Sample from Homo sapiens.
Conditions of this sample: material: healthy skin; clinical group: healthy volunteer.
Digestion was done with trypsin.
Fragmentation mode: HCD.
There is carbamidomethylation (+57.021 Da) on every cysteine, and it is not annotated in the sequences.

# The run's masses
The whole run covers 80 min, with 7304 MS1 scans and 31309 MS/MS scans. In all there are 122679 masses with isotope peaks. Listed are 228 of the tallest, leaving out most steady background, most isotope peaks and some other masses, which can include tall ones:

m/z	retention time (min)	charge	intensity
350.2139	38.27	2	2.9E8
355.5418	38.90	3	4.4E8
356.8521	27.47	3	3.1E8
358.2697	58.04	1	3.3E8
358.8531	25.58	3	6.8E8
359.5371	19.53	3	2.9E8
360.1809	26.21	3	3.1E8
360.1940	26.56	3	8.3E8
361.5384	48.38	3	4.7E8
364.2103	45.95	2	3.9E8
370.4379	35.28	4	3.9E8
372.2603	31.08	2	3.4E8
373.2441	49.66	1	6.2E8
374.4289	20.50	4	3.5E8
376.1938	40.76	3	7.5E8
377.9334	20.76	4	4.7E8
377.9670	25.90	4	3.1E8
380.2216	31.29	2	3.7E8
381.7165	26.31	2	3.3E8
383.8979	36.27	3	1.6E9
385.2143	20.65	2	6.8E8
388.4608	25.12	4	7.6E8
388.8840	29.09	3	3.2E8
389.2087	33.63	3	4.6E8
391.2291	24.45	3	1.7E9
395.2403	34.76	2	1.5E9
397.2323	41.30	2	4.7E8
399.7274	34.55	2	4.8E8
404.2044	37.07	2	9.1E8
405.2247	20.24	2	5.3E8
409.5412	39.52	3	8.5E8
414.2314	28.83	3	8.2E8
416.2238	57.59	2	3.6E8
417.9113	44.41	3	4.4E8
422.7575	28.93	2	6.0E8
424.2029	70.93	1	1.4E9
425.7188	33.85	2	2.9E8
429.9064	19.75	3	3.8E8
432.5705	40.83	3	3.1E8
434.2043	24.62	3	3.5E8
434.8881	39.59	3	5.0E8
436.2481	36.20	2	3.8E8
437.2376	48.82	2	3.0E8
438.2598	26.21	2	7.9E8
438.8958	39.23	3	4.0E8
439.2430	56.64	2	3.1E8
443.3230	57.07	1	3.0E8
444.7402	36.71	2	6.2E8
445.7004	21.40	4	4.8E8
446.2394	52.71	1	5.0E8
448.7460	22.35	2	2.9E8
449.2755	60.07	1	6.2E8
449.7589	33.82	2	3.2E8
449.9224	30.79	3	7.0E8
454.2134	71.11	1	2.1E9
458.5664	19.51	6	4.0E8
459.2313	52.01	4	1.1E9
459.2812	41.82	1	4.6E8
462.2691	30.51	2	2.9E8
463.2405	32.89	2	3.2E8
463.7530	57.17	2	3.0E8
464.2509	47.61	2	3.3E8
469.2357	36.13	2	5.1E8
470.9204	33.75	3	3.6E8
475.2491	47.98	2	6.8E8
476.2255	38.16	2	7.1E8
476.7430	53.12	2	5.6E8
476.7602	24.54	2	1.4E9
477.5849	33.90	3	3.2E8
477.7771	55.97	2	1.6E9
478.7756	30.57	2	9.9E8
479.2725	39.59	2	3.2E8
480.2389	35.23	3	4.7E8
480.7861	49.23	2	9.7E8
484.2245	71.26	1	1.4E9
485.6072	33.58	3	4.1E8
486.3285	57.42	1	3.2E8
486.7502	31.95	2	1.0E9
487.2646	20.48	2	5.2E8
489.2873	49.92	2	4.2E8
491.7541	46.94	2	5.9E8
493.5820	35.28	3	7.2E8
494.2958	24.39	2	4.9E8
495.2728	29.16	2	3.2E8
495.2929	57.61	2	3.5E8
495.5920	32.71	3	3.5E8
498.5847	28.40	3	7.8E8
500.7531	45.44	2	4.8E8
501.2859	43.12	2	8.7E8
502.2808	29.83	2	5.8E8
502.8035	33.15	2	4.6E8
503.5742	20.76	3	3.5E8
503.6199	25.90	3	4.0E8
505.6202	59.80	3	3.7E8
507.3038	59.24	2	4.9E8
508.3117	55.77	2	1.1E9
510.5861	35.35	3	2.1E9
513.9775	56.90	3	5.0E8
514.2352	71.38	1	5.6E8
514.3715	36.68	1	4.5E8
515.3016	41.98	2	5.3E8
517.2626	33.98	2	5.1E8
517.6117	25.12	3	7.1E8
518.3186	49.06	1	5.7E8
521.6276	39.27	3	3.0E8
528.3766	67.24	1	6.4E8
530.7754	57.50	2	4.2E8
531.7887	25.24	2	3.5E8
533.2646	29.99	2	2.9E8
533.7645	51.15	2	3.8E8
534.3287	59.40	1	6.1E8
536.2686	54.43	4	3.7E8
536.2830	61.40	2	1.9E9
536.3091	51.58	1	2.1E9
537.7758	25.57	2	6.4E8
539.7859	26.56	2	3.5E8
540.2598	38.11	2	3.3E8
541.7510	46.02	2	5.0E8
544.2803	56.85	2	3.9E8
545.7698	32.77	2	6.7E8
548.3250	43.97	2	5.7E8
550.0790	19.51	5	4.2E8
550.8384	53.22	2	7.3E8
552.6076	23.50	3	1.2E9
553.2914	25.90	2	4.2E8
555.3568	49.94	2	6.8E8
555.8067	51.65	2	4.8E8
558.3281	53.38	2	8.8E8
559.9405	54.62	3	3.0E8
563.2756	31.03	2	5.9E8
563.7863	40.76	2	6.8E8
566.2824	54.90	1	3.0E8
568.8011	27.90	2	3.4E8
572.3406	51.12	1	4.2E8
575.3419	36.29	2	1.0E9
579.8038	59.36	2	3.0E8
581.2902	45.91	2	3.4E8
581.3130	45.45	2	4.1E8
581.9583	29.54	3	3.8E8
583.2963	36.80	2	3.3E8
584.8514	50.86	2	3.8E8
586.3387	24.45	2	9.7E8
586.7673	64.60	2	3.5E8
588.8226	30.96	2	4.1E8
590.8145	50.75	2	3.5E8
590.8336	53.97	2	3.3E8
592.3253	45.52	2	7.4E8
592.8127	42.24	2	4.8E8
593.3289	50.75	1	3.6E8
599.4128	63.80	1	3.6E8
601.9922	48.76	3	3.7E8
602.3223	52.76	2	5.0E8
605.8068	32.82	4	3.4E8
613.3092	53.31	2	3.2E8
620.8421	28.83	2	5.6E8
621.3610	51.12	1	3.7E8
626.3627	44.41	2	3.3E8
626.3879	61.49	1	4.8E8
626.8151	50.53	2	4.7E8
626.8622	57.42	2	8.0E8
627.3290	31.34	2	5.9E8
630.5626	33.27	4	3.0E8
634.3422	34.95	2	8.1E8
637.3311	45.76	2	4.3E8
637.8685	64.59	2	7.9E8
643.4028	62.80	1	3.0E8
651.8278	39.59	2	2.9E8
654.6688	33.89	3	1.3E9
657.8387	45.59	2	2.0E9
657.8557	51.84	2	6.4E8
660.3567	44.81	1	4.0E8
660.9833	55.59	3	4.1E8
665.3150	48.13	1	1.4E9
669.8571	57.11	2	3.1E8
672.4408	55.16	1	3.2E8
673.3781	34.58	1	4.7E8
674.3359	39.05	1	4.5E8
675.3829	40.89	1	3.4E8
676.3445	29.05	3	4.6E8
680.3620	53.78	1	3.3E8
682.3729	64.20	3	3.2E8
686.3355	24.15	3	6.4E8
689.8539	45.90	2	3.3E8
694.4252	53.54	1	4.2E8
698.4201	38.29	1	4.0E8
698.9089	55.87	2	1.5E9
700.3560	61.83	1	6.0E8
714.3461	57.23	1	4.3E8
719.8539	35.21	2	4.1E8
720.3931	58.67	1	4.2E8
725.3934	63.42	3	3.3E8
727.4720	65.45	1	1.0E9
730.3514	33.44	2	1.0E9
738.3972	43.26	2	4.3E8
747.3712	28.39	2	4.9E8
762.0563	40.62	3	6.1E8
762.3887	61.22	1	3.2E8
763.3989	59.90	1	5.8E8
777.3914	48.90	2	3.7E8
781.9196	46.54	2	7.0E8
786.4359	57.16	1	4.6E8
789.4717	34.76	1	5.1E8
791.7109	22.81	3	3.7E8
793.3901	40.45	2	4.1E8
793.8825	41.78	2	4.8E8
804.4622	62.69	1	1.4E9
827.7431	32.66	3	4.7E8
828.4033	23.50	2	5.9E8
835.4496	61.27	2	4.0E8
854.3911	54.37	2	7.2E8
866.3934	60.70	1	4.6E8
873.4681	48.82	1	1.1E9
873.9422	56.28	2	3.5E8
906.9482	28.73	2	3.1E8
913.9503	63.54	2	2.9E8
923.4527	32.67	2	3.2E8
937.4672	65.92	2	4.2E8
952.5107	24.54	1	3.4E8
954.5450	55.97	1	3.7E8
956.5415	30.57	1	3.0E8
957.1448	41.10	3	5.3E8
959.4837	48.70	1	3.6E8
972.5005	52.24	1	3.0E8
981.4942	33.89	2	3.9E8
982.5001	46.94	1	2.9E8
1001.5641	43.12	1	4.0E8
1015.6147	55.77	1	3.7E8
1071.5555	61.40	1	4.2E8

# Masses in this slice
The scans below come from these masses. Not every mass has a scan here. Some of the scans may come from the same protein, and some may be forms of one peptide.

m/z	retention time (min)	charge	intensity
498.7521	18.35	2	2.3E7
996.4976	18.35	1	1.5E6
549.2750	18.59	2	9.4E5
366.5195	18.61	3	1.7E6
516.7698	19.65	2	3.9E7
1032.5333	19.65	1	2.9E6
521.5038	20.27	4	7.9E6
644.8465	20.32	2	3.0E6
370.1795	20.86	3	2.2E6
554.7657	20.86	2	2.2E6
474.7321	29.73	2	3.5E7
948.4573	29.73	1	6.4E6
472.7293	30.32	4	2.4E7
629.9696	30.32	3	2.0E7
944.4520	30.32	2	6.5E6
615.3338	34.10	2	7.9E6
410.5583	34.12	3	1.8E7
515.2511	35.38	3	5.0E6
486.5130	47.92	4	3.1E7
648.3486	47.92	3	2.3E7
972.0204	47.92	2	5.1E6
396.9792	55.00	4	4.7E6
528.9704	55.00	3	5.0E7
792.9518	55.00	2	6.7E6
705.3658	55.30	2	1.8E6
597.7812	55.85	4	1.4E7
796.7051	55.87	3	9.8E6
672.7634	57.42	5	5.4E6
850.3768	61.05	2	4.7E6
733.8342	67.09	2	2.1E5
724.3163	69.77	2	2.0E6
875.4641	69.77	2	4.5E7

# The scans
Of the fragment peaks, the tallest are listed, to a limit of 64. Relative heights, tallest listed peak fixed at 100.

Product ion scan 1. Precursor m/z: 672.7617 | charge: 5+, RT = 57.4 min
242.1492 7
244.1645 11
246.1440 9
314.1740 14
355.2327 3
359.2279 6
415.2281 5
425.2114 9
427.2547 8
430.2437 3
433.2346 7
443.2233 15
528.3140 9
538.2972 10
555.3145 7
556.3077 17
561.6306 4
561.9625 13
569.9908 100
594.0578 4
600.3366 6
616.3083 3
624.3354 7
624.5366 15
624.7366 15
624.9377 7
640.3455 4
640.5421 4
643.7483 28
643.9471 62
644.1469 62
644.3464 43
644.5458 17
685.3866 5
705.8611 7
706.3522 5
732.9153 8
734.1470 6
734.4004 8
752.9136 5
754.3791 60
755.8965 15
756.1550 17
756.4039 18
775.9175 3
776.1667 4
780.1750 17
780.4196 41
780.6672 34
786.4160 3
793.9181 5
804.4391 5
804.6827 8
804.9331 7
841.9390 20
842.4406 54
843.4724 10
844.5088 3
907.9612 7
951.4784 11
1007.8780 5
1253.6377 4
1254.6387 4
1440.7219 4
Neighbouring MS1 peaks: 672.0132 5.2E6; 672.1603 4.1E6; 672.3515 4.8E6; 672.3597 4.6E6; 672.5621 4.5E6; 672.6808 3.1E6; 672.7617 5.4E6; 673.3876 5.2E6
Best match: no peptide assigned

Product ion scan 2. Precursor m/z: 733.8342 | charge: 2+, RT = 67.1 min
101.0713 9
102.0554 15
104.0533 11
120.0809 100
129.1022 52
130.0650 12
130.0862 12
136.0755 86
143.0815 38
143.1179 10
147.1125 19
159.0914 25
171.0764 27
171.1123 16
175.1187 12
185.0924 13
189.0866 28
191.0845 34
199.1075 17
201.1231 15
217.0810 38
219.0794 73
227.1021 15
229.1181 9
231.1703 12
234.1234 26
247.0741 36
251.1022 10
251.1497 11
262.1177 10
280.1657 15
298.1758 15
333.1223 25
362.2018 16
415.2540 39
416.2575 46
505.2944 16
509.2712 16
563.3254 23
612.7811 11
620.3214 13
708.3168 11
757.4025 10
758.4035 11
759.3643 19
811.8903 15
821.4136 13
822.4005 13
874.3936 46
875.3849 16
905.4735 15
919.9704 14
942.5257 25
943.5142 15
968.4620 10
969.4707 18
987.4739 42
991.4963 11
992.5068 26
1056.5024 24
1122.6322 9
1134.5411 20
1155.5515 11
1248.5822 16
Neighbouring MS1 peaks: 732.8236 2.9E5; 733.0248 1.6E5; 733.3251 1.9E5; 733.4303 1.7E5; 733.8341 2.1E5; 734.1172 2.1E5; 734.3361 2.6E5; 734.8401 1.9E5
Best match: SMNFLDSYFSQK (0.99)
Source protein: Desmoglein-3 (DSG3, P32926)
Fragment assignments: y1 (147.1125) | y3 (362.2018) | y4 (509.2712) | y6 (759.3643) | y7 (874.3936) | y8 (987.4739) | y9 (1134.5411) | y10 (1248.5822) | b2 (219.0794) | b3 (333.1223) | y1-H2O (129.1022) | y1-NH3 (130.0862) | y8-H2O (969.4707) | a2 (191.0845) | imm(Q) (101.0713) | imm(M) (104.0533) | imm(F) (120.0809) | imm(Y) (136.0755)

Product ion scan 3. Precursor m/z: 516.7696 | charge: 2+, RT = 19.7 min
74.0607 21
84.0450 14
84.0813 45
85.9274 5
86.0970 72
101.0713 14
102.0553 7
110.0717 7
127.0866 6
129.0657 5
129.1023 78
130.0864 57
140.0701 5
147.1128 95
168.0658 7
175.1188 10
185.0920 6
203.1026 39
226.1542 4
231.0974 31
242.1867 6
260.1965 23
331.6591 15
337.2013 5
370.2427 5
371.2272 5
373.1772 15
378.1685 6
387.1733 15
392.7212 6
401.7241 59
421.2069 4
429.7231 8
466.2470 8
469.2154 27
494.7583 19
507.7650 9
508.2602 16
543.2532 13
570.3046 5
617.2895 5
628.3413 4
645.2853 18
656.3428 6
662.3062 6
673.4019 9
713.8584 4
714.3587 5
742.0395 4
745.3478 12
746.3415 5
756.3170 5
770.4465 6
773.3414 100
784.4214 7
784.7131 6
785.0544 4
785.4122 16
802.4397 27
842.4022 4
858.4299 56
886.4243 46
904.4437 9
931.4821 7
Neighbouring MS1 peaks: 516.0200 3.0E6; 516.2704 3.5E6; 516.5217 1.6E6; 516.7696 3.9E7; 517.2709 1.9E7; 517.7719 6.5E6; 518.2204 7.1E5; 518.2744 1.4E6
Best match: TEEREQIK (0.99)
Source protein: Keratin, type II cytoskeletal 5 (KRT5, P13647) (or a close relative)
Fragment assignments: y1 (147.1128) | y2 (260.1965) | y5 (673.4019) | y5^2 (337.2013) | y6 (802.4397) | y6^2 (401.7241) | y7 (931.4821) | y7^2 (466.2470) | b2 (231.0974) | b5 (645.2853) | b6 (773.3414) | b6^2 (387.1733) | b7 (886.4243) | y1-H2O (129.1023) | y1-NH3 (130.0864) | y2-H2O (242.1867) | y3-H2O (370.2427) | y3-NH3 (371.2272) | y6-NH3 (785.4122) | y6-H2O^2 (392.7212) | b6-NH3 (756.3170) | b6-H2O^2 (378.1685) | a1 (74.0607) | a2 (203.1026) | a5 (617.2895) | a6 (745.3478) | a7 (858.4299) | precursor-H2O^2 (507.7650) | precursor-NH3^2 (508.2602) | internal EREQ (543.2532) | imm(E-H2O) (84.0450) | imm(K-NH3) (84.0813) | imm(L/I) (86.0970) | imm(Q) (101.0713) | imm(E) (102.0553)

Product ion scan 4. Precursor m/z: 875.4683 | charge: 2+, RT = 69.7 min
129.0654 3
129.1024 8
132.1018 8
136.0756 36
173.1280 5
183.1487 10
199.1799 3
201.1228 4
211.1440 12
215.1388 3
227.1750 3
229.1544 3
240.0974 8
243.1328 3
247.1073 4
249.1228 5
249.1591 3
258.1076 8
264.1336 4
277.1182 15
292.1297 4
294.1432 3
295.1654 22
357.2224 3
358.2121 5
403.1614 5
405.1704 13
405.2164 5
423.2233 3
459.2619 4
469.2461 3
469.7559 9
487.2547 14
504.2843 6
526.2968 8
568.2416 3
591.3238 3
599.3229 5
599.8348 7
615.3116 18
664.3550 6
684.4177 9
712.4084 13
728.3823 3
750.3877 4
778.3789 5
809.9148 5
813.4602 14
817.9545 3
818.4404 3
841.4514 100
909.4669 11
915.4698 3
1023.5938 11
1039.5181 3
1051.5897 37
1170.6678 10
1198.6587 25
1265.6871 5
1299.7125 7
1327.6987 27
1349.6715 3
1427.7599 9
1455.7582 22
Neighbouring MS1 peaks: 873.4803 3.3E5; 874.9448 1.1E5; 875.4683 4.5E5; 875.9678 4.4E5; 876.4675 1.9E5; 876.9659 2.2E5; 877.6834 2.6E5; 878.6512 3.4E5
Best match: TVRQNLEPLFEQYI (0.90)
Source protein: Keratin, type II cytoskeletal 5 (KRT5, P13647) (or a close relative)
Fragment assignments: y1 (132.1018) | y2 (295.1654) | y3 (423.2233) | y7 (909.4669) | b2 (201.1228) | b3 (357.2224) | b5 (599.3229) | b6 (712.4084) | b7 (841.4514) | b8^2 (469.7559) | b9 (1051.5897) | b9^2 (526.2968) | b10 (1198.6587) | b10^2 (599.8348) | b11 (1327.6987) | b11^2 (664.3550) | b12 (1455.7582) | b12^2 (728.3823) | b13^2 (809.9148) | b10-NH3^2 (591.3238) | a2 (173.1280) | a6 (684.4177) | a7 (813.4602) | a9 (1023.5938) | a10 (1170.6678) | a11 (1299.7125) | a12 (1427.7599) | internal PL-CO (183.1487) | internal PL (211.1440) | internal LE-CO (215.1388) | internal EQ-H2O (240.0974) | internal LE (243.1328) | internal FE-CO (249.1228) | internal EQ (258.1076) | internal QY-CO (264.1336) | internal FE (277.1182) | internal QY (292.1297) | internal PLF (358.2121) | internal EPLF (487.2547) | internal FEQY (568.2416) | internal PLFEQ (615.3116) | internal PLFEQY (778.3789) | imm(Y) (136.0756)

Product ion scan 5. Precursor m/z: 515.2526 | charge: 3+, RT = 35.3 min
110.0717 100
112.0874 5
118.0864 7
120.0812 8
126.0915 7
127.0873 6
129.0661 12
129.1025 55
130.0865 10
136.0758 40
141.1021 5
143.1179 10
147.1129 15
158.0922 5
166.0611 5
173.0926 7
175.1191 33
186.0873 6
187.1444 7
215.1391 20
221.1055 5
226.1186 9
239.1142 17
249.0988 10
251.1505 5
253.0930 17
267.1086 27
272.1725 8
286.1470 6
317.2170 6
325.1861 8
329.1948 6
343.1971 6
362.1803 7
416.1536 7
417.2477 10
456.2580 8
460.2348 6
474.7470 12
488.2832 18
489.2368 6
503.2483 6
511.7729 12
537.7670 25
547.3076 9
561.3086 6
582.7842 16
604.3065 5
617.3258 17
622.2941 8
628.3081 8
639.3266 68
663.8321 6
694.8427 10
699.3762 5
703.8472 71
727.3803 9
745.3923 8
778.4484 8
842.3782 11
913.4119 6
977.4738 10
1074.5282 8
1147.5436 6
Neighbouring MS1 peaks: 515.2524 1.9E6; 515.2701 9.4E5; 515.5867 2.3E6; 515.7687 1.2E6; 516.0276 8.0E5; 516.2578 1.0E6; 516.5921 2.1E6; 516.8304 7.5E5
Best match: HEISEMNRMIQR (0.99)
Source protein: Keratin, type II cytoskeletal 5 (KRT5, P13647) (or a close relative)
Fragment assignments: y1 (175.1191) | y4 (547.3076) | y7^2 (474.7470) | y9^2 (582.7842) | y10^2 (639.3266) | y11^2 (703.8472) | b2 (267.1086) | y1-NH3 (158.0922) | y9-NH3 (1147.5436) | y11-H2O^2 (694.8427) | b2-H2O (249.0988) | b3-H2O (362.1803) | a2 (239.1142) | imm(H) (110.0717) | imm(R-NH3) (112.0874)

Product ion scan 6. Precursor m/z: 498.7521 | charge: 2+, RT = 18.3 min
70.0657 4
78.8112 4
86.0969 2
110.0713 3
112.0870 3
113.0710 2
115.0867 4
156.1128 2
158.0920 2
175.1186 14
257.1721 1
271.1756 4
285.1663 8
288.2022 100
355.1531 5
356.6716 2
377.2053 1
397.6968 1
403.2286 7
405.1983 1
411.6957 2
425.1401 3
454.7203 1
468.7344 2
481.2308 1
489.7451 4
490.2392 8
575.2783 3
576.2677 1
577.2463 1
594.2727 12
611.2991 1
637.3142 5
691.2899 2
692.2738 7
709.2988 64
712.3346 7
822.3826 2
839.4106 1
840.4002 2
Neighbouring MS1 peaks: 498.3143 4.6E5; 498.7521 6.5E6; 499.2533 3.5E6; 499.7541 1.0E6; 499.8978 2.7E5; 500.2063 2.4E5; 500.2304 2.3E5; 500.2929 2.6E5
Best match: AGRHGDDLR (0.99)
Source protein: Keratin, type II cytoskeletal 5 (KRT5, P13647) (or a close relative)
Fragment assignments: y1 (175.1186) | y2 (288.2022) | y3 (403.2286) | y5 (575.2783) | y6 (712.3346) | y6^2 (356.6716) | b3 (285.1663) | b6 (594.2727) | b7 (709.2988) | b7^2 (355.1531) | b8 (822.3826) | b8^2 (411.6957) | y1-NH3 (158.0920) | y2-NH3 (271.1756) | y8-NH3^2 (454.7203) | b4-NH3 (405.1983) | b6-H2O (576.2677) | b6-NH3 (577.2463) | b7-H2O (691.2899) | b7-NH3 (692.2738) | a3 (257.1721) | precursor-H2O^2 (489.7451) | precursor-NH3^2 (490.2392) | internal HGDD (425.1401) | imm(L/I) (86.0969) | imm(H) (110.0713) | imm(R-NH3) (112.0870)

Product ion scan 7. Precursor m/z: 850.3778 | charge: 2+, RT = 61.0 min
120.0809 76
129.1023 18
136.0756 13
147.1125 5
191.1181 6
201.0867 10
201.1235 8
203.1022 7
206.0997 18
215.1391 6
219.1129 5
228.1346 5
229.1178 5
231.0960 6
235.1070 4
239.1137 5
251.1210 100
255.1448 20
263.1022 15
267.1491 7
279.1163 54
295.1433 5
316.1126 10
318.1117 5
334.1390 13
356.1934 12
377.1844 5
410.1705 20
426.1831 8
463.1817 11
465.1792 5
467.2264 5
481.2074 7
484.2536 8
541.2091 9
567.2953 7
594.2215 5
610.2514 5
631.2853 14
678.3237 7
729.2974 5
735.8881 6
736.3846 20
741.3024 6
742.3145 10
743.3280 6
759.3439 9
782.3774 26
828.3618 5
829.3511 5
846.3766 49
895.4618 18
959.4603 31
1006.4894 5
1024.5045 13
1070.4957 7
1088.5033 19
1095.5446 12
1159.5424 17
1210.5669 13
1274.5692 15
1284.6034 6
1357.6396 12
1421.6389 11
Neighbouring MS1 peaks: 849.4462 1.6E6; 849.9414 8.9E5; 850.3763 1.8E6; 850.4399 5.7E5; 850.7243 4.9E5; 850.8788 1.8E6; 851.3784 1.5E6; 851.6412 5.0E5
Best match: MFFDAELSQM[+15.9949]QTHV (0.99)
Source protein: Keratin, type II cytoskeletal 5 (KRT5, P13647) (or a close relative)
Fragment assignments: y2 (255.1448) | y3 (356.1934) | y4 (484.2536) | y5 (631.2853) | y6 (759.3439) | y7 (846.3766) | y8 (959.4603) | y9 (1088.5033) | y10 (1159.5424) | y11 (1274.5692) | y12 (1421.6389) | b2 (279.1163) | b3 (426.1831) | b4 (541.2091) | y4-NH3 (467.2264) | y6-NH3 (742.3145) | y7-CH4SO (782.3774) | y7-H2O (828.3618) | y7-NH3 (829.3511) | y8-CH4SO (895.4618) | y9-CH4SO (1024.5045) | y9-H2O (1070.4957) | y10-CH4SO (1095.5446) | y11-CH4SO (1210.5669) | y12-CH4SO (1357.6396) | a2 (251.1210) | internal AE (201.0867) | internal LS (201.1235) | internal FD-CO (235.1070) | internal TH (239.1137) | internal FD (263.1022) | internal FF-CO (267.1491) | internal FF (295.1433) | internal DAE (316.1126) | internal FDA (334.1390) | internal FFD (410.1705) | internal FDAE (463.1817) | internal FFDA (481.2074) | imm(F) (120.0809)

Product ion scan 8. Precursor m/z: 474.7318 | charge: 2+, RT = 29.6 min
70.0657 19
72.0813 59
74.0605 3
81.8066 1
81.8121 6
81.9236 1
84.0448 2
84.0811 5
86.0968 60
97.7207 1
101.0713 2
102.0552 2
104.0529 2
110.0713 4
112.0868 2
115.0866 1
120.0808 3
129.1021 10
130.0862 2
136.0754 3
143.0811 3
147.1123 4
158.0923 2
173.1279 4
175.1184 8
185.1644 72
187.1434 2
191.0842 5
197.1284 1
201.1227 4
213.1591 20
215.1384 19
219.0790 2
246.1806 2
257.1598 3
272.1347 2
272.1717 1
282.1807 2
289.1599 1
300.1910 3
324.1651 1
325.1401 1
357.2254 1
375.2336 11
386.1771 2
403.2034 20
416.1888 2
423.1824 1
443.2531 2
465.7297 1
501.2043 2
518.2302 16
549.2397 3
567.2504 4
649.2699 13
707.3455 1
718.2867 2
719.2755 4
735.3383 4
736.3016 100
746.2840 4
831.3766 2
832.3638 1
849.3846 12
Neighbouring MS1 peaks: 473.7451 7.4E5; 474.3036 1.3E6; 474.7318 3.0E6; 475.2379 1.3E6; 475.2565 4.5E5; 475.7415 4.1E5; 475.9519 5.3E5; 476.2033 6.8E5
Best match: VLSMDNNR (0.99)
Source protein: Keratin, type II cytoskeletal 5 (KRT5, P13647) (or a close relative)
Fragment assignments: y1 (175.1184) | y2 (289.1599) | y3 (403.2034) | y4 (518.2302) | y5 (649.2699) | y5^2 (325.1401) | y6 (736.3016) | y7 (849.3846) | b2 (213.1591) | b3 (300.1910) | y1-NH3 (158.0923) | y2-NH3 (272.1347) | y3-NH3 (386.1771) | y4-NH3 (501.2043) | y6-H2O (718.2867) | y6-NH3 (719.2755) | y7-H2O (831.3766) | y7-NH3 (832.3638) | y7-H2O^2 (416.1888) | b3-H2O (282.1807) | a2 (185.1644) | precursor-H2O^2 (465.7297) | internal LS-CO (173.1279) | internal SM-CO (191.0842) | internal LS (201.1227) | internal SM (219.0790) | imm(V) (72.0813) | imm(L/I) (86.0968) | imm(M) (104.0529) | imm(R-NH3) (112.0868)

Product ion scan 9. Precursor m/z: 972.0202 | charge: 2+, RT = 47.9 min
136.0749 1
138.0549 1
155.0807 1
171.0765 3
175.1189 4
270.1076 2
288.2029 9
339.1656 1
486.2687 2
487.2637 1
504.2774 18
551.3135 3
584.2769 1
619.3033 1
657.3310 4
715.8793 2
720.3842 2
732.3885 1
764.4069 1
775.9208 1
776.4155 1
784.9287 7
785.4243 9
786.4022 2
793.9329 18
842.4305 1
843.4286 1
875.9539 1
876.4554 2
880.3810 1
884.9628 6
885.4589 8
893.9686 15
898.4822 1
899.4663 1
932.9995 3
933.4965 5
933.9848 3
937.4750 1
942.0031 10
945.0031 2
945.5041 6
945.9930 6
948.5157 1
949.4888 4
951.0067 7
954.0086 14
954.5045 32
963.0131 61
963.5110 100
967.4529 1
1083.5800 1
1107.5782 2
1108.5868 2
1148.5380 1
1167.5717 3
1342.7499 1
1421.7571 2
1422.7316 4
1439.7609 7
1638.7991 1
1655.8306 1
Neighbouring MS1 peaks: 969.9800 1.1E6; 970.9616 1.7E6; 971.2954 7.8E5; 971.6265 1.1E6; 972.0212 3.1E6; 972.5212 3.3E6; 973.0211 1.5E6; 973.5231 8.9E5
Best match: QLDSIVGERGRLDSELR (0.99)
Source protein: Keratin, type II cytoskeletal 5 (KRT5, P13647) (or a close relative)
Fragment assignments: y1 (175.1189) | y2 (288.2029) | y4 (504.2774) | y5 (619.3033) | y6 (732.3885) | y8 (945.5041) | y9^2 (551.3135) | y14^2 (793.9329) | b8 (842.4305) | b13 (1439.7609) | b13^2 (720.3842) | b15 (1655.8306) | b16^2 (884.9628) | y4-H2O (486.2687) | y14-H2O^2 (784.9287) | y14-NH3^2 (785.4243) | b3-H2O (339.1656) | b13-H2O (1421.7571) | b13-NH3 (1422.7316) | b15-NH3 (1638.7991) | b16-H2O^2 (875.9539) | b16-NH3^2 (876.4554) | precursor-H2O^2 (963.0131) | precursor-NH3^2 (963.5110) | b16^2+i (885.4589)

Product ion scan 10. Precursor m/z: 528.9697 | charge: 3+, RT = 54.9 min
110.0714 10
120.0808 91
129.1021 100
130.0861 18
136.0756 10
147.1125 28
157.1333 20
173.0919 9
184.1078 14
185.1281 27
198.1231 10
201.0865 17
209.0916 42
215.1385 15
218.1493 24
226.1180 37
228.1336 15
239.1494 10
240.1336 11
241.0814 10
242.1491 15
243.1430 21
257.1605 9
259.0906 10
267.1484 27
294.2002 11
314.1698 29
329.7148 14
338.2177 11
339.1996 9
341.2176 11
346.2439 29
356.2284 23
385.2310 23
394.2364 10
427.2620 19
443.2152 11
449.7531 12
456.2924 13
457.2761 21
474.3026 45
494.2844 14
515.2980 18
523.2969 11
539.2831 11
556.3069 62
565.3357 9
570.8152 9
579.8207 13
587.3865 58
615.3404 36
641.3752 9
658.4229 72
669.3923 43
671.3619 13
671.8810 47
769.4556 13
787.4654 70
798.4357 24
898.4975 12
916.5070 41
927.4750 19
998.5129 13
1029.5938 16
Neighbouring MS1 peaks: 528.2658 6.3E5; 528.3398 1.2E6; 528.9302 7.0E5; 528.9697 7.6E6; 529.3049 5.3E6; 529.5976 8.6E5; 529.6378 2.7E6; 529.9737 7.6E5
Best match: NKLAELEEALQKAK (0.99)
Source protein: Keratin, type II cytoskeletal 5 (KRT5, P13647) (or a close relative)
Fragment assignments: y1 (147.1125) | y2 (218.1493) | y3 (346.2439) | y4 (474.3026) | y5 (587.3865) | y5^2 (294.2002) | y6 (658.4229) | y6^2 (329.7148) | y7 (787.4654) | y7^2 (394.2364) | y8 (916.5070) | y9 (1029.5938) | y9^2 (515.2980) | y10^2 (579.8207) | y11^2 (615.3404) | y12^2 (671.8810) | b2 (243.1430) | b3 (356.2284) | b4 (427.2620) | b5 (556.3069) | b6 (669.3923) | b7 (798.4357) | b8 (927.4750) | b9 (998.5129) | y1-H2O (129.1021) | y1-NH3 (130.0861) | y4-H2O (456.2924) | y4-NH3 (457.2761) | y7-H2O (769.4556) | y7-H2O^2 (385.2310) | y8-H2O (898.4975) | y8-H2O^2 (449.7531) | y10-H2O^2 (570.8152) | b2-NH3 (226.1180) | b3-H2O (338.2177) | b3-NH3 (339.1996) | b5-NH3 (539.2831) | precursor-NH3^3 (523.2969) | internal LA-CO (157.1333) | internal AE-CO (173.0919) | internal LA (185.1281) | internal AE (201.0865) | internal EE-H2O (241.0814) | internal LQ (242.1491) | internal QK (257.1605) | internal EE (259.0906) | internal LAE (314.1698) | internal AELE (443.2152)

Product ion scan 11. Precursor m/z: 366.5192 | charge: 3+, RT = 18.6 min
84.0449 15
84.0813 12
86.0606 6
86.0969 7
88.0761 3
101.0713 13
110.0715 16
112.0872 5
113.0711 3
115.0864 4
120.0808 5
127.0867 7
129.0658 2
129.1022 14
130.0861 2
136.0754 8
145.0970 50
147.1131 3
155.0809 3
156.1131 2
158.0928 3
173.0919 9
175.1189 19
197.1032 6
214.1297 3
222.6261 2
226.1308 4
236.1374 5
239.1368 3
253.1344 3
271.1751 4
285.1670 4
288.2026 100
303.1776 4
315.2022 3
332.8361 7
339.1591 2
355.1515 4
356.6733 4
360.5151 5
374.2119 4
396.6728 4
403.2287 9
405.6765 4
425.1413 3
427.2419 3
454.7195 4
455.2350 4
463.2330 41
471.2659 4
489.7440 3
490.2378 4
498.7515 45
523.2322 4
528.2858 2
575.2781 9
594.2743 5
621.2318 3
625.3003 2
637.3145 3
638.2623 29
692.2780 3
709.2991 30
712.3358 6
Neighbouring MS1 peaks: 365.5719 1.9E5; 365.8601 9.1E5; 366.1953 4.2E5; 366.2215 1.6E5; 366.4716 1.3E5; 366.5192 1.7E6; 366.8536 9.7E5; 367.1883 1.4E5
Compared with scan 6, the neutral mass is about 101.05 Da heavier. Shared peaks include that scan's y1, y2, y3, y5, y6 and y6^2. Shifted by that mass, divided by the ion's charge: that scan's b7^2 to 405.6765 (b8^2 here).
Best match: TAGRHGDDLR (0.99)
Source protein: Keratin, type II cytoskeletal 5 (KRT5, P13647) (or a close relative)
Fragment assignments: y1 (175.1189) | y2 (288.2026) | y3 (403.2287) | y5 (575.2781) | y6 (712.3358) | y6^2 (356.6733) | y8^2 (463.2330) | y9^2 (498.7515) | y9^3 (332.8361) | b2 (173.0919) | b8^2 (405.6765) | y1-NH3 (158.0928) | y2-NH3 (271.1751) | y8-NH3^2 (454.7195) | y9-H2O^2 (489.7440) | y9-NH3^2 (490.2378) | b2-H2O (155.0809) | b5-H2O^2 (253.1344) | b7-H2O^2 (339.1591) | b8-H2O^2 (396.6728) | a2 (145.0970) | precursor-H2O^3 (360.5151) | internal AG-CO (101.0713) | internal AG (129.0658) | internal GR (214.1297) | internal AGR (285.1670) | internal HGDD (425.1413) | imm(L/I) (86.0969) | imm(H) (110.0715) | imm(R-NH3) (112.0872)

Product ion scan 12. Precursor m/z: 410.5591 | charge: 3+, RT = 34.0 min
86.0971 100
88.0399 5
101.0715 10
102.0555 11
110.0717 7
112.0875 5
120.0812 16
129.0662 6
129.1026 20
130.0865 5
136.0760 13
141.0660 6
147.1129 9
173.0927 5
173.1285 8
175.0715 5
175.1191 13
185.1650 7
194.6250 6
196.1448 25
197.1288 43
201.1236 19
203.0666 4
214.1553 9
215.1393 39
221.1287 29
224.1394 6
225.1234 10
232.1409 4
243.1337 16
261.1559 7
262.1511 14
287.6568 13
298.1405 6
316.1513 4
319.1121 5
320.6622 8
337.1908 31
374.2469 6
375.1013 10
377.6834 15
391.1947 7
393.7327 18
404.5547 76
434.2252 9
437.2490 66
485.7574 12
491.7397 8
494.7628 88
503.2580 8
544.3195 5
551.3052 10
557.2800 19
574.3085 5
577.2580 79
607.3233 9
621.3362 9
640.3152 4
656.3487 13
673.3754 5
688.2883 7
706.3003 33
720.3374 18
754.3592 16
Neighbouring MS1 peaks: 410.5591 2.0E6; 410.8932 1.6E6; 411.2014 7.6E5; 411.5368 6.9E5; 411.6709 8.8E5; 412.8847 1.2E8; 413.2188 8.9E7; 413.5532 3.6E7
Compared with scan 9, this peptide measures about 713.37 Da lighter. The peaks in common include scan 9's y1. Moved by the same mass, divided by the ion's charge: that scan's y8 to 232.1409 (y2 here), y9^2 to 194.6250 (y3^2 here), y14^2 to 437.2490 (y8^2 here).
Best match: QLDSIVGERGR (0.99)
Source protein: Keratin, type II cytoskeletal 5 (KRT5, P13647) (or a close relative)
Fragment assignments: y1 (175.1191) | y2 (232.1409) | y3^2 (194.6250) | y5 (574.3085) | y5^2 (287.6568) | y6 (673.3754) | y6^2 (337.1908) | y7^2 (393.7327) | y8^2 (437.2490) | y9^2 (494.7628) | y10^2 (551.3052) | y5-NH3 (557.2800) | y9-H2O^2 (485.7574) | b2-H2O (224.1394) | b2-NH3 (225.1234) | a1 (101.0715) | a2 (214.1553) | precursor-H2O^3 (404.5547) | internal SI-CO (173.1285) | internal DS-CO (175.0715) | internal SI (201.1236) | internal DS (203.0666) | internal LDS-H2O (298.1405) | internal LDS (316.1513) | imm(L/I) (86.0971) | imm(D) (88.0399) | imm(E) (102.0555) | imm(R-NH3) (112.0875)

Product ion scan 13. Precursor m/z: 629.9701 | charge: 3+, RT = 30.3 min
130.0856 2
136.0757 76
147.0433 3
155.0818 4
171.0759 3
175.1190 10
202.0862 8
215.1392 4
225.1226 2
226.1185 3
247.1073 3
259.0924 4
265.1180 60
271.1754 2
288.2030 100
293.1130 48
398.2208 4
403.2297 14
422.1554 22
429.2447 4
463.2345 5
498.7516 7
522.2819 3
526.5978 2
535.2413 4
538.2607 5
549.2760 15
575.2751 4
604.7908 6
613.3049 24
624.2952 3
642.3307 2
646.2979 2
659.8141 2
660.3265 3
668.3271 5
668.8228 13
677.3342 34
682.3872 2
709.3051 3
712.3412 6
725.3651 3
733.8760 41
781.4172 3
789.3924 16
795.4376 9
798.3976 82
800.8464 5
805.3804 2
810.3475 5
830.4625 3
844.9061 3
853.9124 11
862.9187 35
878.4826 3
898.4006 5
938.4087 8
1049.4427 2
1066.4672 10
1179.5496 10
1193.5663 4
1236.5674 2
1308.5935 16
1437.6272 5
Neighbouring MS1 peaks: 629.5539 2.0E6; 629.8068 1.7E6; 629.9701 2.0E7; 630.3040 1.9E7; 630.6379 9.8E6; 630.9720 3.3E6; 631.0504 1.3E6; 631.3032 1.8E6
Relative to scan 11, the neutral mass is about 790.35 Da heavier. The peaks in common include that scan's y1, y2, y3, y5, y6, y8^2 and y9^2. Shifted by that mass, divided by the ion's charge: scan 11's b8^2 to 800.8464 (b14^2 here).
Best match: YEELQQTAGRHGDDLR (0.99)
Source protein: Keratin, type II cytoskeletal 5 (KRT5, P13647) (or a close relative)
Fragment assignments: y1 (175.1190) | y2 (288.2030) | y3 (403.2297) | y5 (575.2751) | y6 (712.3412) | y8^2 (463.2345) | y9^2 (498.7516) | y10^2 (549.2760) | y11^2 (613.3049) | y12^2 (677.3342) | y13^2 (733.8760) | y14^2 (798.3976) | y15^2 (862.9187) | b2 (293.1130) | b3 (422.1554) | b4 (535.2413) | b14^2 (800.8464) | y2-NH3 (271.1754) | y11-NH3^2 (604.7908) | y12-H2O^2 (668.3271) | y12-NH3^2 (668.8228) | y13-NH3^2 (725.3651) | y14-H2O^2 (789.3924) | y15-H2O^2 (853.9124) | a2 (265.1180) | precursor-NH3^3 (624.2952) | internal EE (259.0924) | imm(Y) (136.0757)

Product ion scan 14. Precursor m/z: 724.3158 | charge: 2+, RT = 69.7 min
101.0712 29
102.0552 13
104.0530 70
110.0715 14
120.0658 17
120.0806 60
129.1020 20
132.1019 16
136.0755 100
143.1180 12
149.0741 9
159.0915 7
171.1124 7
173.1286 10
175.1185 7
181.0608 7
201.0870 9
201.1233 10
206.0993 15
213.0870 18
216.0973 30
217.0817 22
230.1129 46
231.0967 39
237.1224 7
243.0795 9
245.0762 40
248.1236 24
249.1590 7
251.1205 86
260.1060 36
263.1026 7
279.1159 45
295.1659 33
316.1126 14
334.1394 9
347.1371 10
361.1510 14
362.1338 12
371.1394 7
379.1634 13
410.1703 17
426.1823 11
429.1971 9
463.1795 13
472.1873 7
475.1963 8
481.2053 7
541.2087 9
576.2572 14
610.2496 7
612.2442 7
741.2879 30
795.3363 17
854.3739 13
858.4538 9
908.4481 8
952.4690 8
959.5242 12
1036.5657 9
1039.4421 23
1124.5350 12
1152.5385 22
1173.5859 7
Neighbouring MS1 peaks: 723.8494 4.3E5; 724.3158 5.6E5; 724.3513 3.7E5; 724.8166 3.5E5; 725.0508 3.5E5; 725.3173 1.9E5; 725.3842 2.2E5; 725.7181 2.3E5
Relative to scan 7, the neutral mass is about 252.12 Da lighter. The peaks in common include scan 7's b2, b3 and b4. Shifted by that mass: that scan's y5 to 379.1634 (y3 here).
Best match: MFFDAELSQMQT (0.99)
Source protein: Keratin, type II cytoskeletal 5 (KRT5, P13647) (or a close relative)
Fragment assignments: y1 (120.0658) | y2 (248.1236) | y3 (379.1634) | b2 (279.1159) | b3 (426.1823) | b4 (541.2087) | b5 (612.2442) | b6 (741.2879) | b7 (854.3739) | y1-H2O (102.0552) | y2-H2O (230.1129) | y2-NH3 (231.0967) | y3-H2O (361.1510) | y3-NH3 (362.1338) | a2 (251.1205) | internal LS-CO (173.1286) | internal AE (201.0870) | internal LS (201.1233) | internal SQ (216.0973) | internal QM (260.1060) | internal FD (263.1026) | internal DAE (316.1126) | internal FDA (334.1394) | internal SQM (347.1371) | internal FFD (410.1703) | internal DAEL (429.1971) | internal FDAE (463.1795) | internal SQMQ (475.1963) | internal FFDA (481.2053) | imm(Q) (101.0712) | imm(M) (104.0530) | imm(F) (120.0806)

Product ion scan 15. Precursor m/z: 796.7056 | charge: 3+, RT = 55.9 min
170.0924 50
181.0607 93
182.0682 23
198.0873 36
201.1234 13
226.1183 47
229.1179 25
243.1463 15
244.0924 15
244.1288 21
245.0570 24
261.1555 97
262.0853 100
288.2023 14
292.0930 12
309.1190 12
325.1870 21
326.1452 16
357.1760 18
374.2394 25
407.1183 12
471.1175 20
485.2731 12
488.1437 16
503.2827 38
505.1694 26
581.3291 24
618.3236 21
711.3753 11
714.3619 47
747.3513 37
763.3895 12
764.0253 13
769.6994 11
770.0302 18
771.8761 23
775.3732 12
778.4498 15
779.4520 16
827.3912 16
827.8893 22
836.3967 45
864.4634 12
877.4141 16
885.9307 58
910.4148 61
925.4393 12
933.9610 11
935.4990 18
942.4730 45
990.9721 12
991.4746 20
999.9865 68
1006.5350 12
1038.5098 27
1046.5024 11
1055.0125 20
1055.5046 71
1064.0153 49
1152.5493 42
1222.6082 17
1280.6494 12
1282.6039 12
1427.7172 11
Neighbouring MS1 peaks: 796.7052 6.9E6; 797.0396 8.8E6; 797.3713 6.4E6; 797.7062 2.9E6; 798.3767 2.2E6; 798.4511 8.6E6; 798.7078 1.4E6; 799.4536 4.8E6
Best match: NM[+15.9949]QDLVEDFKNKYEDEINK (0.99)
Source protein: Keratin, type II cytoskeletal 5 (KRT5, P13647) (or a close relative)
Fragment assignments: y2 (261.1555) | y3 (374.2394) | y4 (503.2827) | y6 (747.3513) | y7 (910.4148) | y8 (1038.5098) | y9 (1152.5493) | y10 (1280.6494) | y11 (1427.7172) | y11^2 (714.3619) | y12^2 (771.8761) | y13^2 (836.3967) | y14^2 (885.9307) | y15^2 (942.4730) | y16^2 (999.9865) | y17^2 (1064.0153) | b2 (262.0853) | b4 (505.1694) | y2-H2O (243.1463) | y2-NH3 (244.1288) | y4-H2O (485.2731) | y13-H2O^2 (827.3912) | y13-NH3^2 (827.8893) | y14-NH3^2 (877.4141) | y15-NH3^2 (933.9610) | y16-H2O^2 (990.9721) | y16-NH3^2 (991.4746) | y17-H2O^2 (1055.0125) | y17-NH3^2 (1055.5046) | b2-CH4SO (198.0873) | b2-NH3 (245.0570) | b3-CH4SO (326.1452) | b4-NH3 (488.1437) | precursor-CH4SO^3 (775.3732) | internal DL-CO (201.1234) | internal DL (229.1179) | internal QD (244.0924) | internal QDL (357.1760)

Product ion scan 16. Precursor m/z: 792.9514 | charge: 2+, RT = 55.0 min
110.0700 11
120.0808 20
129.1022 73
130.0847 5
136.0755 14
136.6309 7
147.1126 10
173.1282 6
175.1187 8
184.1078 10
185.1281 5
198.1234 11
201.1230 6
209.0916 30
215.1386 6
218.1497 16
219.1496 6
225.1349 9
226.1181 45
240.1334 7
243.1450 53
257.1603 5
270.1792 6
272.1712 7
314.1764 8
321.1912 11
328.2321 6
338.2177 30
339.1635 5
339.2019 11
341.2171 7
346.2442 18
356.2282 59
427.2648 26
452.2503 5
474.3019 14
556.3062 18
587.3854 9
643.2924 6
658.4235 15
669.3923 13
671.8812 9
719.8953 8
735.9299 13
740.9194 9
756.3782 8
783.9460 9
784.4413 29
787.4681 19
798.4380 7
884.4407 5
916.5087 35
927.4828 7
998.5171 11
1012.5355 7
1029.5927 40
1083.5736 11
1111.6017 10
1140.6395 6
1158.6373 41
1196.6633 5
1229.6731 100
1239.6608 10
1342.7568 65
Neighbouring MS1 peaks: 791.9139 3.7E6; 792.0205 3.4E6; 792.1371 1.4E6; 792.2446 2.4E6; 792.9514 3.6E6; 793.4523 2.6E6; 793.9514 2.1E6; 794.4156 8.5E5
Same neutral mass as scan 10, in a different charge state and at about the same time. The peaks in common include scan 10's y3, y4, y5, y6, y7, y8, y9 and y12^2.
Best match: NKLAELEEALQKAK (0.99)
Source protein: Keratin, type II cytoskeletal 5 (KRT5, P13647) (or a close relative)
Fragment assignments: y1 (147.1126) | y2 (218.1497) | y3 (346.2442) | y4 (474.3019) | y5 (587.3854) | y6 (658.4235) | y7 (787.4681) | y8 (916.5087) | y9 (1029.5927) | y10 (1158.6373) | y11 (1229.6731) | y12 (1342.7568) | y12^2 (671.8812) | y13^2 (735.9299) | b2 (243.1450) | b3 (356.2282) | b4 (427.2648) | b5 (556.3062) | b6 (669.3923) | b7 (798.4380) | b8 (927.4828) | b9 (998.5171) | b10 (1111.6017) | b11 (1239.6608) | b13^2 (719.8953) | y1-H2O (129.1022) | y1-NH3 (130.0847) | y2-NH3 (201.1230) | b2-H2O (225.1349) | b2-NH3 (226.1181) | b3-H2O (338.2177) | b3-NH3 (339.2019) | a3 (328.2321) | precursor-H2O^2 (783.9460) | precursor-NH3^2 (784.4413) | internal LA (185.1281) | internal QK (257.1603)

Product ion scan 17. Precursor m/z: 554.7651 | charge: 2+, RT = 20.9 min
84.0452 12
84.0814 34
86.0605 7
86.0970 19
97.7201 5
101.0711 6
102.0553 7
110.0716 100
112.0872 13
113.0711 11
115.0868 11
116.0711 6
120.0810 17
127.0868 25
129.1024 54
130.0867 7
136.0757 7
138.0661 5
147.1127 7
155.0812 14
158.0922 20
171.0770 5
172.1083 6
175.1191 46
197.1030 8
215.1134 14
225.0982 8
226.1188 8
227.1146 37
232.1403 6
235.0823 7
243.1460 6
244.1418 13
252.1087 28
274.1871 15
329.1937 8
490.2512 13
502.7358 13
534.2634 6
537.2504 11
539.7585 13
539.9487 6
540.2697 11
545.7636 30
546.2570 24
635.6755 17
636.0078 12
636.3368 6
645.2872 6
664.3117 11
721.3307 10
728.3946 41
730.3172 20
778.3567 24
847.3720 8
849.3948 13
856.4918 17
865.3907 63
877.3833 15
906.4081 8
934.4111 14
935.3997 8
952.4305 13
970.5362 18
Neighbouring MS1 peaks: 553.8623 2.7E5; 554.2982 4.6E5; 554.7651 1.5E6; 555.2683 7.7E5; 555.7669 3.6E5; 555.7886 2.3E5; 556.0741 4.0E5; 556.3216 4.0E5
Best match: SRSGGGGGGGFGR (0.99)
Source protein: Keratin, type II cytoskeletal 5 (KRT5, P13647) (or a close relative)
Fragment assignments: y1 (175.1191) | y2 (232.1403) | y8 (664.3117) | y9 (721.3307) | y10 (778.3567) | y11 (865.3907) | b2 (244.1418) | b10 (730.3172) | b11 (877.3833) | b12 (934.4111) | y1-NH3 (158.0922) | y2-NH3 (215.1134) | y11-H2O (847.3720) | y12-NH3^2 (502.7358) | b2-NH3 (227.1146) | a11 (849.3948) | precursor-H2O^2 (545.7636) | precursor-NH3^2 (546.2570) | imm(R-NH3) (112.0872) | imm(F) (120.0810)

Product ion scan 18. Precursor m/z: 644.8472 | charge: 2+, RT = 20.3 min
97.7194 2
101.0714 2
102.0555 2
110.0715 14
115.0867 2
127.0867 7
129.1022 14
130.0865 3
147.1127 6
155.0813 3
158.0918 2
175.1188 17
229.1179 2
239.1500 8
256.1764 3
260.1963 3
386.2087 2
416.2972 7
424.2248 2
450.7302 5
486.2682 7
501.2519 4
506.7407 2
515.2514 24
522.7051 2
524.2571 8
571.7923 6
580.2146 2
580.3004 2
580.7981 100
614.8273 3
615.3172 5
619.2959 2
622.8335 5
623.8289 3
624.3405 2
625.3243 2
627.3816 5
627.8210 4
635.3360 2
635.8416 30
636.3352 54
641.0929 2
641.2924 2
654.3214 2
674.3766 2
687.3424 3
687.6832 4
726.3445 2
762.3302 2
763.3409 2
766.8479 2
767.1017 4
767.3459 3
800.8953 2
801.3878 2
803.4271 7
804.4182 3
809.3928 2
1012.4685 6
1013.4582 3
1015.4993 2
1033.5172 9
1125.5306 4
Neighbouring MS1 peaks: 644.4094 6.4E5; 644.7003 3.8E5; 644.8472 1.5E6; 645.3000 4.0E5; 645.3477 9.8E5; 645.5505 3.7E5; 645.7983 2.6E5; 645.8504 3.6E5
Compared with scan 3, this peptide measures about 256.16 Da heavier. The peaks in common include that scan's y1 and y2. Moved by the same mass, divided by the ion's charge: that scan's b6^2 to 515.2514 (b8^2 here).
Best match: VRTEEREQ[+0.9840]IK (0.99)
Source protein: Keratin, type II cytoskeletal 5 (KRT5, P13647) (or a close relative)
Fragment assignments: y1 (147.1127) | y2 (260.1963) | y5 (674.3766) | y6 (803.4271) | y8 (1033.5172) | b2 (256.1764) | b4 (486.2682) | b6^2 (386.2087) | b7^2 (450.7302) | b8^2 (515.2514) | b9^2 (571.7923) | y1-H2O (129.1022) | y1-NH3 (130.0865) | y4-NH3 (501.2519) | y8-H2O (1015.4993) | b2-NH3 (239.1500) | b8-NH3 (1012.4685) | b8-NH3^2 (506.7407) | precursor-H2O^2 (635.8416) | precursor-NH3^2 (636.3352) | imm(E) (102.0555)

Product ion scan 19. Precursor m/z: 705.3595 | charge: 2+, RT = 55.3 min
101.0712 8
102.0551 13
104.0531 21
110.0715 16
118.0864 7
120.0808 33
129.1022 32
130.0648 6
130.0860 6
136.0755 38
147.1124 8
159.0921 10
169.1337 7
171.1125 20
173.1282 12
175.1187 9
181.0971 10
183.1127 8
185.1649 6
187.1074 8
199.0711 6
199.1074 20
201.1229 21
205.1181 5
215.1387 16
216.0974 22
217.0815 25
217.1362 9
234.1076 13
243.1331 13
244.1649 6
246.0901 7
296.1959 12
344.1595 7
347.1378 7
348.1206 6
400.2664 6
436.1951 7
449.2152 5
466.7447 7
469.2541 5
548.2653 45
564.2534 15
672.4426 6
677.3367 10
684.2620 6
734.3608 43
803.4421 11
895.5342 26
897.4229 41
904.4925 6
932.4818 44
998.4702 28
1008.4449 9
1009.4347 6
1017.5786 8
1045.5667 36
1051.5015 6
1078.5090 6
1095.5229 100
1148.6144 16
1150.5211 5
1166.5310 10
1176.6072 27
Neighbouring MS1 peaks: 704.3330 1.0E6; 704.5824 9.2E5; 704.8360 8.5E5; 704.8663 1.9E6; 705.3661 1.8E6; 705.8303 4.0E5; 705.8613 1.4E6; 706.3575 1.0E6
Best match: LLREYQELMNT (0.75) or something unlisted (0.25)
Source protein: Keratin, type II cytoskeletal 5 (KRT5, P13647) (or a close relative), if the peptide is right
Fragment assignments: y2 (234.1076) | b6 (803.4421) | b7 (932.4818) | b7^2 (466.7447) | b8 (1045.5667) | b9 (1176.6072) | y1-H2O (102.0551) | y2-H2O (216.0974) | y2-NH3 (217.0815) | y3-H2O (347.1378) | y3-NH3 (348.1206) | y8-H2O (1009.4347) | a7 (904.4925) | a9 (1148.6144) | internal REY (449.2152) | imm(Q) (101.0712) | imm(M) (104.0531) | imm(Y) (136.0755)

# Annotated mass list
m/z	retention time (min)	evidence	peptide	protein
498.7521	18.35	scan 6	AGRHGDDLR	KRT5 (or a close relative)
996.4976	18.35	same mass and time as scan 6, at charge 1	AGRHGDDLR	KRT5 (or a close relative)
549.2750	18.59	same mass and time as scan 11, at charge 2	TAGRHGDDLR	KRT5 (or a close relative)
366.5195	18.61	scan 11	TAGRHGDDLR	KRT5 (or a close relative)
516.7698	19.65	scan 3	TEEREQIK	KRT5 (or a close relative)
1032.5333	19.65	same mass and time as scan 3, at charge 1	TEEREQIK	KRT5 (or a close relative)
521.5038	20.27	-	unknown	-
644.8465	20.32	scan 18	VRTEEREQ[+0.9840]IK	KRT5 (or a close relative)
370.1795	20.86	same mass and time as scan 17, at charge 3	SRSGGGGGGGFGR	KRT5 (or a close relative)
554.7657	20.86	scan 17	SRSGGGGGGGFGR	KRT5 (or a close relative)
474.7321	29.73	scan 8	VLSMDNNR	KRT5 (or a close relative)
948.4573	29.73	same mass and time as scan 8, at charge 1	VLSMDNNR	KRT5 (or a close relative)
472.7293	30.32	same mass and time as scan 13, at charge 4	YEELQQTAGRHGDDLR	KRT5 (or a close relative)
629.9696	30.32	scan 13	YEELQQTAGRHGDDLR	KRT5 (or a close relative)
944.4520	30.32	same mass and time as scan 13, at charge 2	YEELQQTAGRHGDDLR	KRT5 (or a close relative)
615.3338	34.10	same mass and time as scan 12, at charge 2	QLDSIVGERGR	KRT5 (or a close relative)
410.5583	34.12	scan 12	QLDSIVGERGR	KRT5 (or a close relative)
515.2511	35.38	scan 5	HEISEMNRMIQR	KRT5 (or a close relative)
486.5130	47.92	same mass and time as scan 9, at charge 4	QLDSIVGERGRLDSELR	KRT5 (or a close relative)
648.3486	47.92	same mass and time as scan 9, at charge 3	QLDSIVGERGRLDSELR	KRT5 (or a close relative)
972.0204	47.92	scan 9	QLDSIVGERGRLDSELR	KRT5 (or a close relative)
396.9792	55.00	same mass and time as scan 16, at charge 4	NKLAELEEALQKAK	KRT5 (or a close relative)
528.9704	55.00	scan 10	NKLAELEEALQKAK	KRT5 (or a close relative)
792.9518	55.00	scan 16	NKLAELEEALQKAK	KRT5 (or a close relative)
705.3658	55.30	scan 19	LLREYQELMNT (uncertain)	KRT5 (or a close relative), if the peptide is right
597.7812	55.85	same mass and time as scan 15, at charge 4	NM[+15.9949]QDLVEDFKNKYEDEINK	KRT5 (or a close relative)
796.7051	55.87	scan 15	NM[+15.9949]QDLVEDFKNKYEDEINK	KRT5 (or a close relative)
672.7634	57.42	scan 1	unknown	-
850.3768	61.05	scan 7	MFFDAELSQM[+15.9949]QTHV	KRT5 (or a close relative)
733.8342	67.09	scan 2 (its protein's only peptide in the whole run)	SMNFLDSYFSQK	DSG3 (rests on one peptide)
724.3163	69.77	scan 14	MFFDAELSQMQT	KRT5 (or a close relative)
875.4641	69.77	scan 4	TVRQNLEPLFEQYI	KRT5 (or a close relative)

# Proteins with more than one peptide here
- Scans 3, 4, 5, 6, 7, 8, 9, 10, 11, 12, 13, 14, 15, 16, 17 and 18: 15 peptides of Keratin, type II cytoskeletal 5 (KRT5, P13647). These scans cover residues 36-48, 164-173, 210-223, 229-264, 305-318, 324-331, 365-380, 384-395 and 430-443 of its 590 residues. 8 of the peptides could also come from a close relative. Scan 19 may belong here too.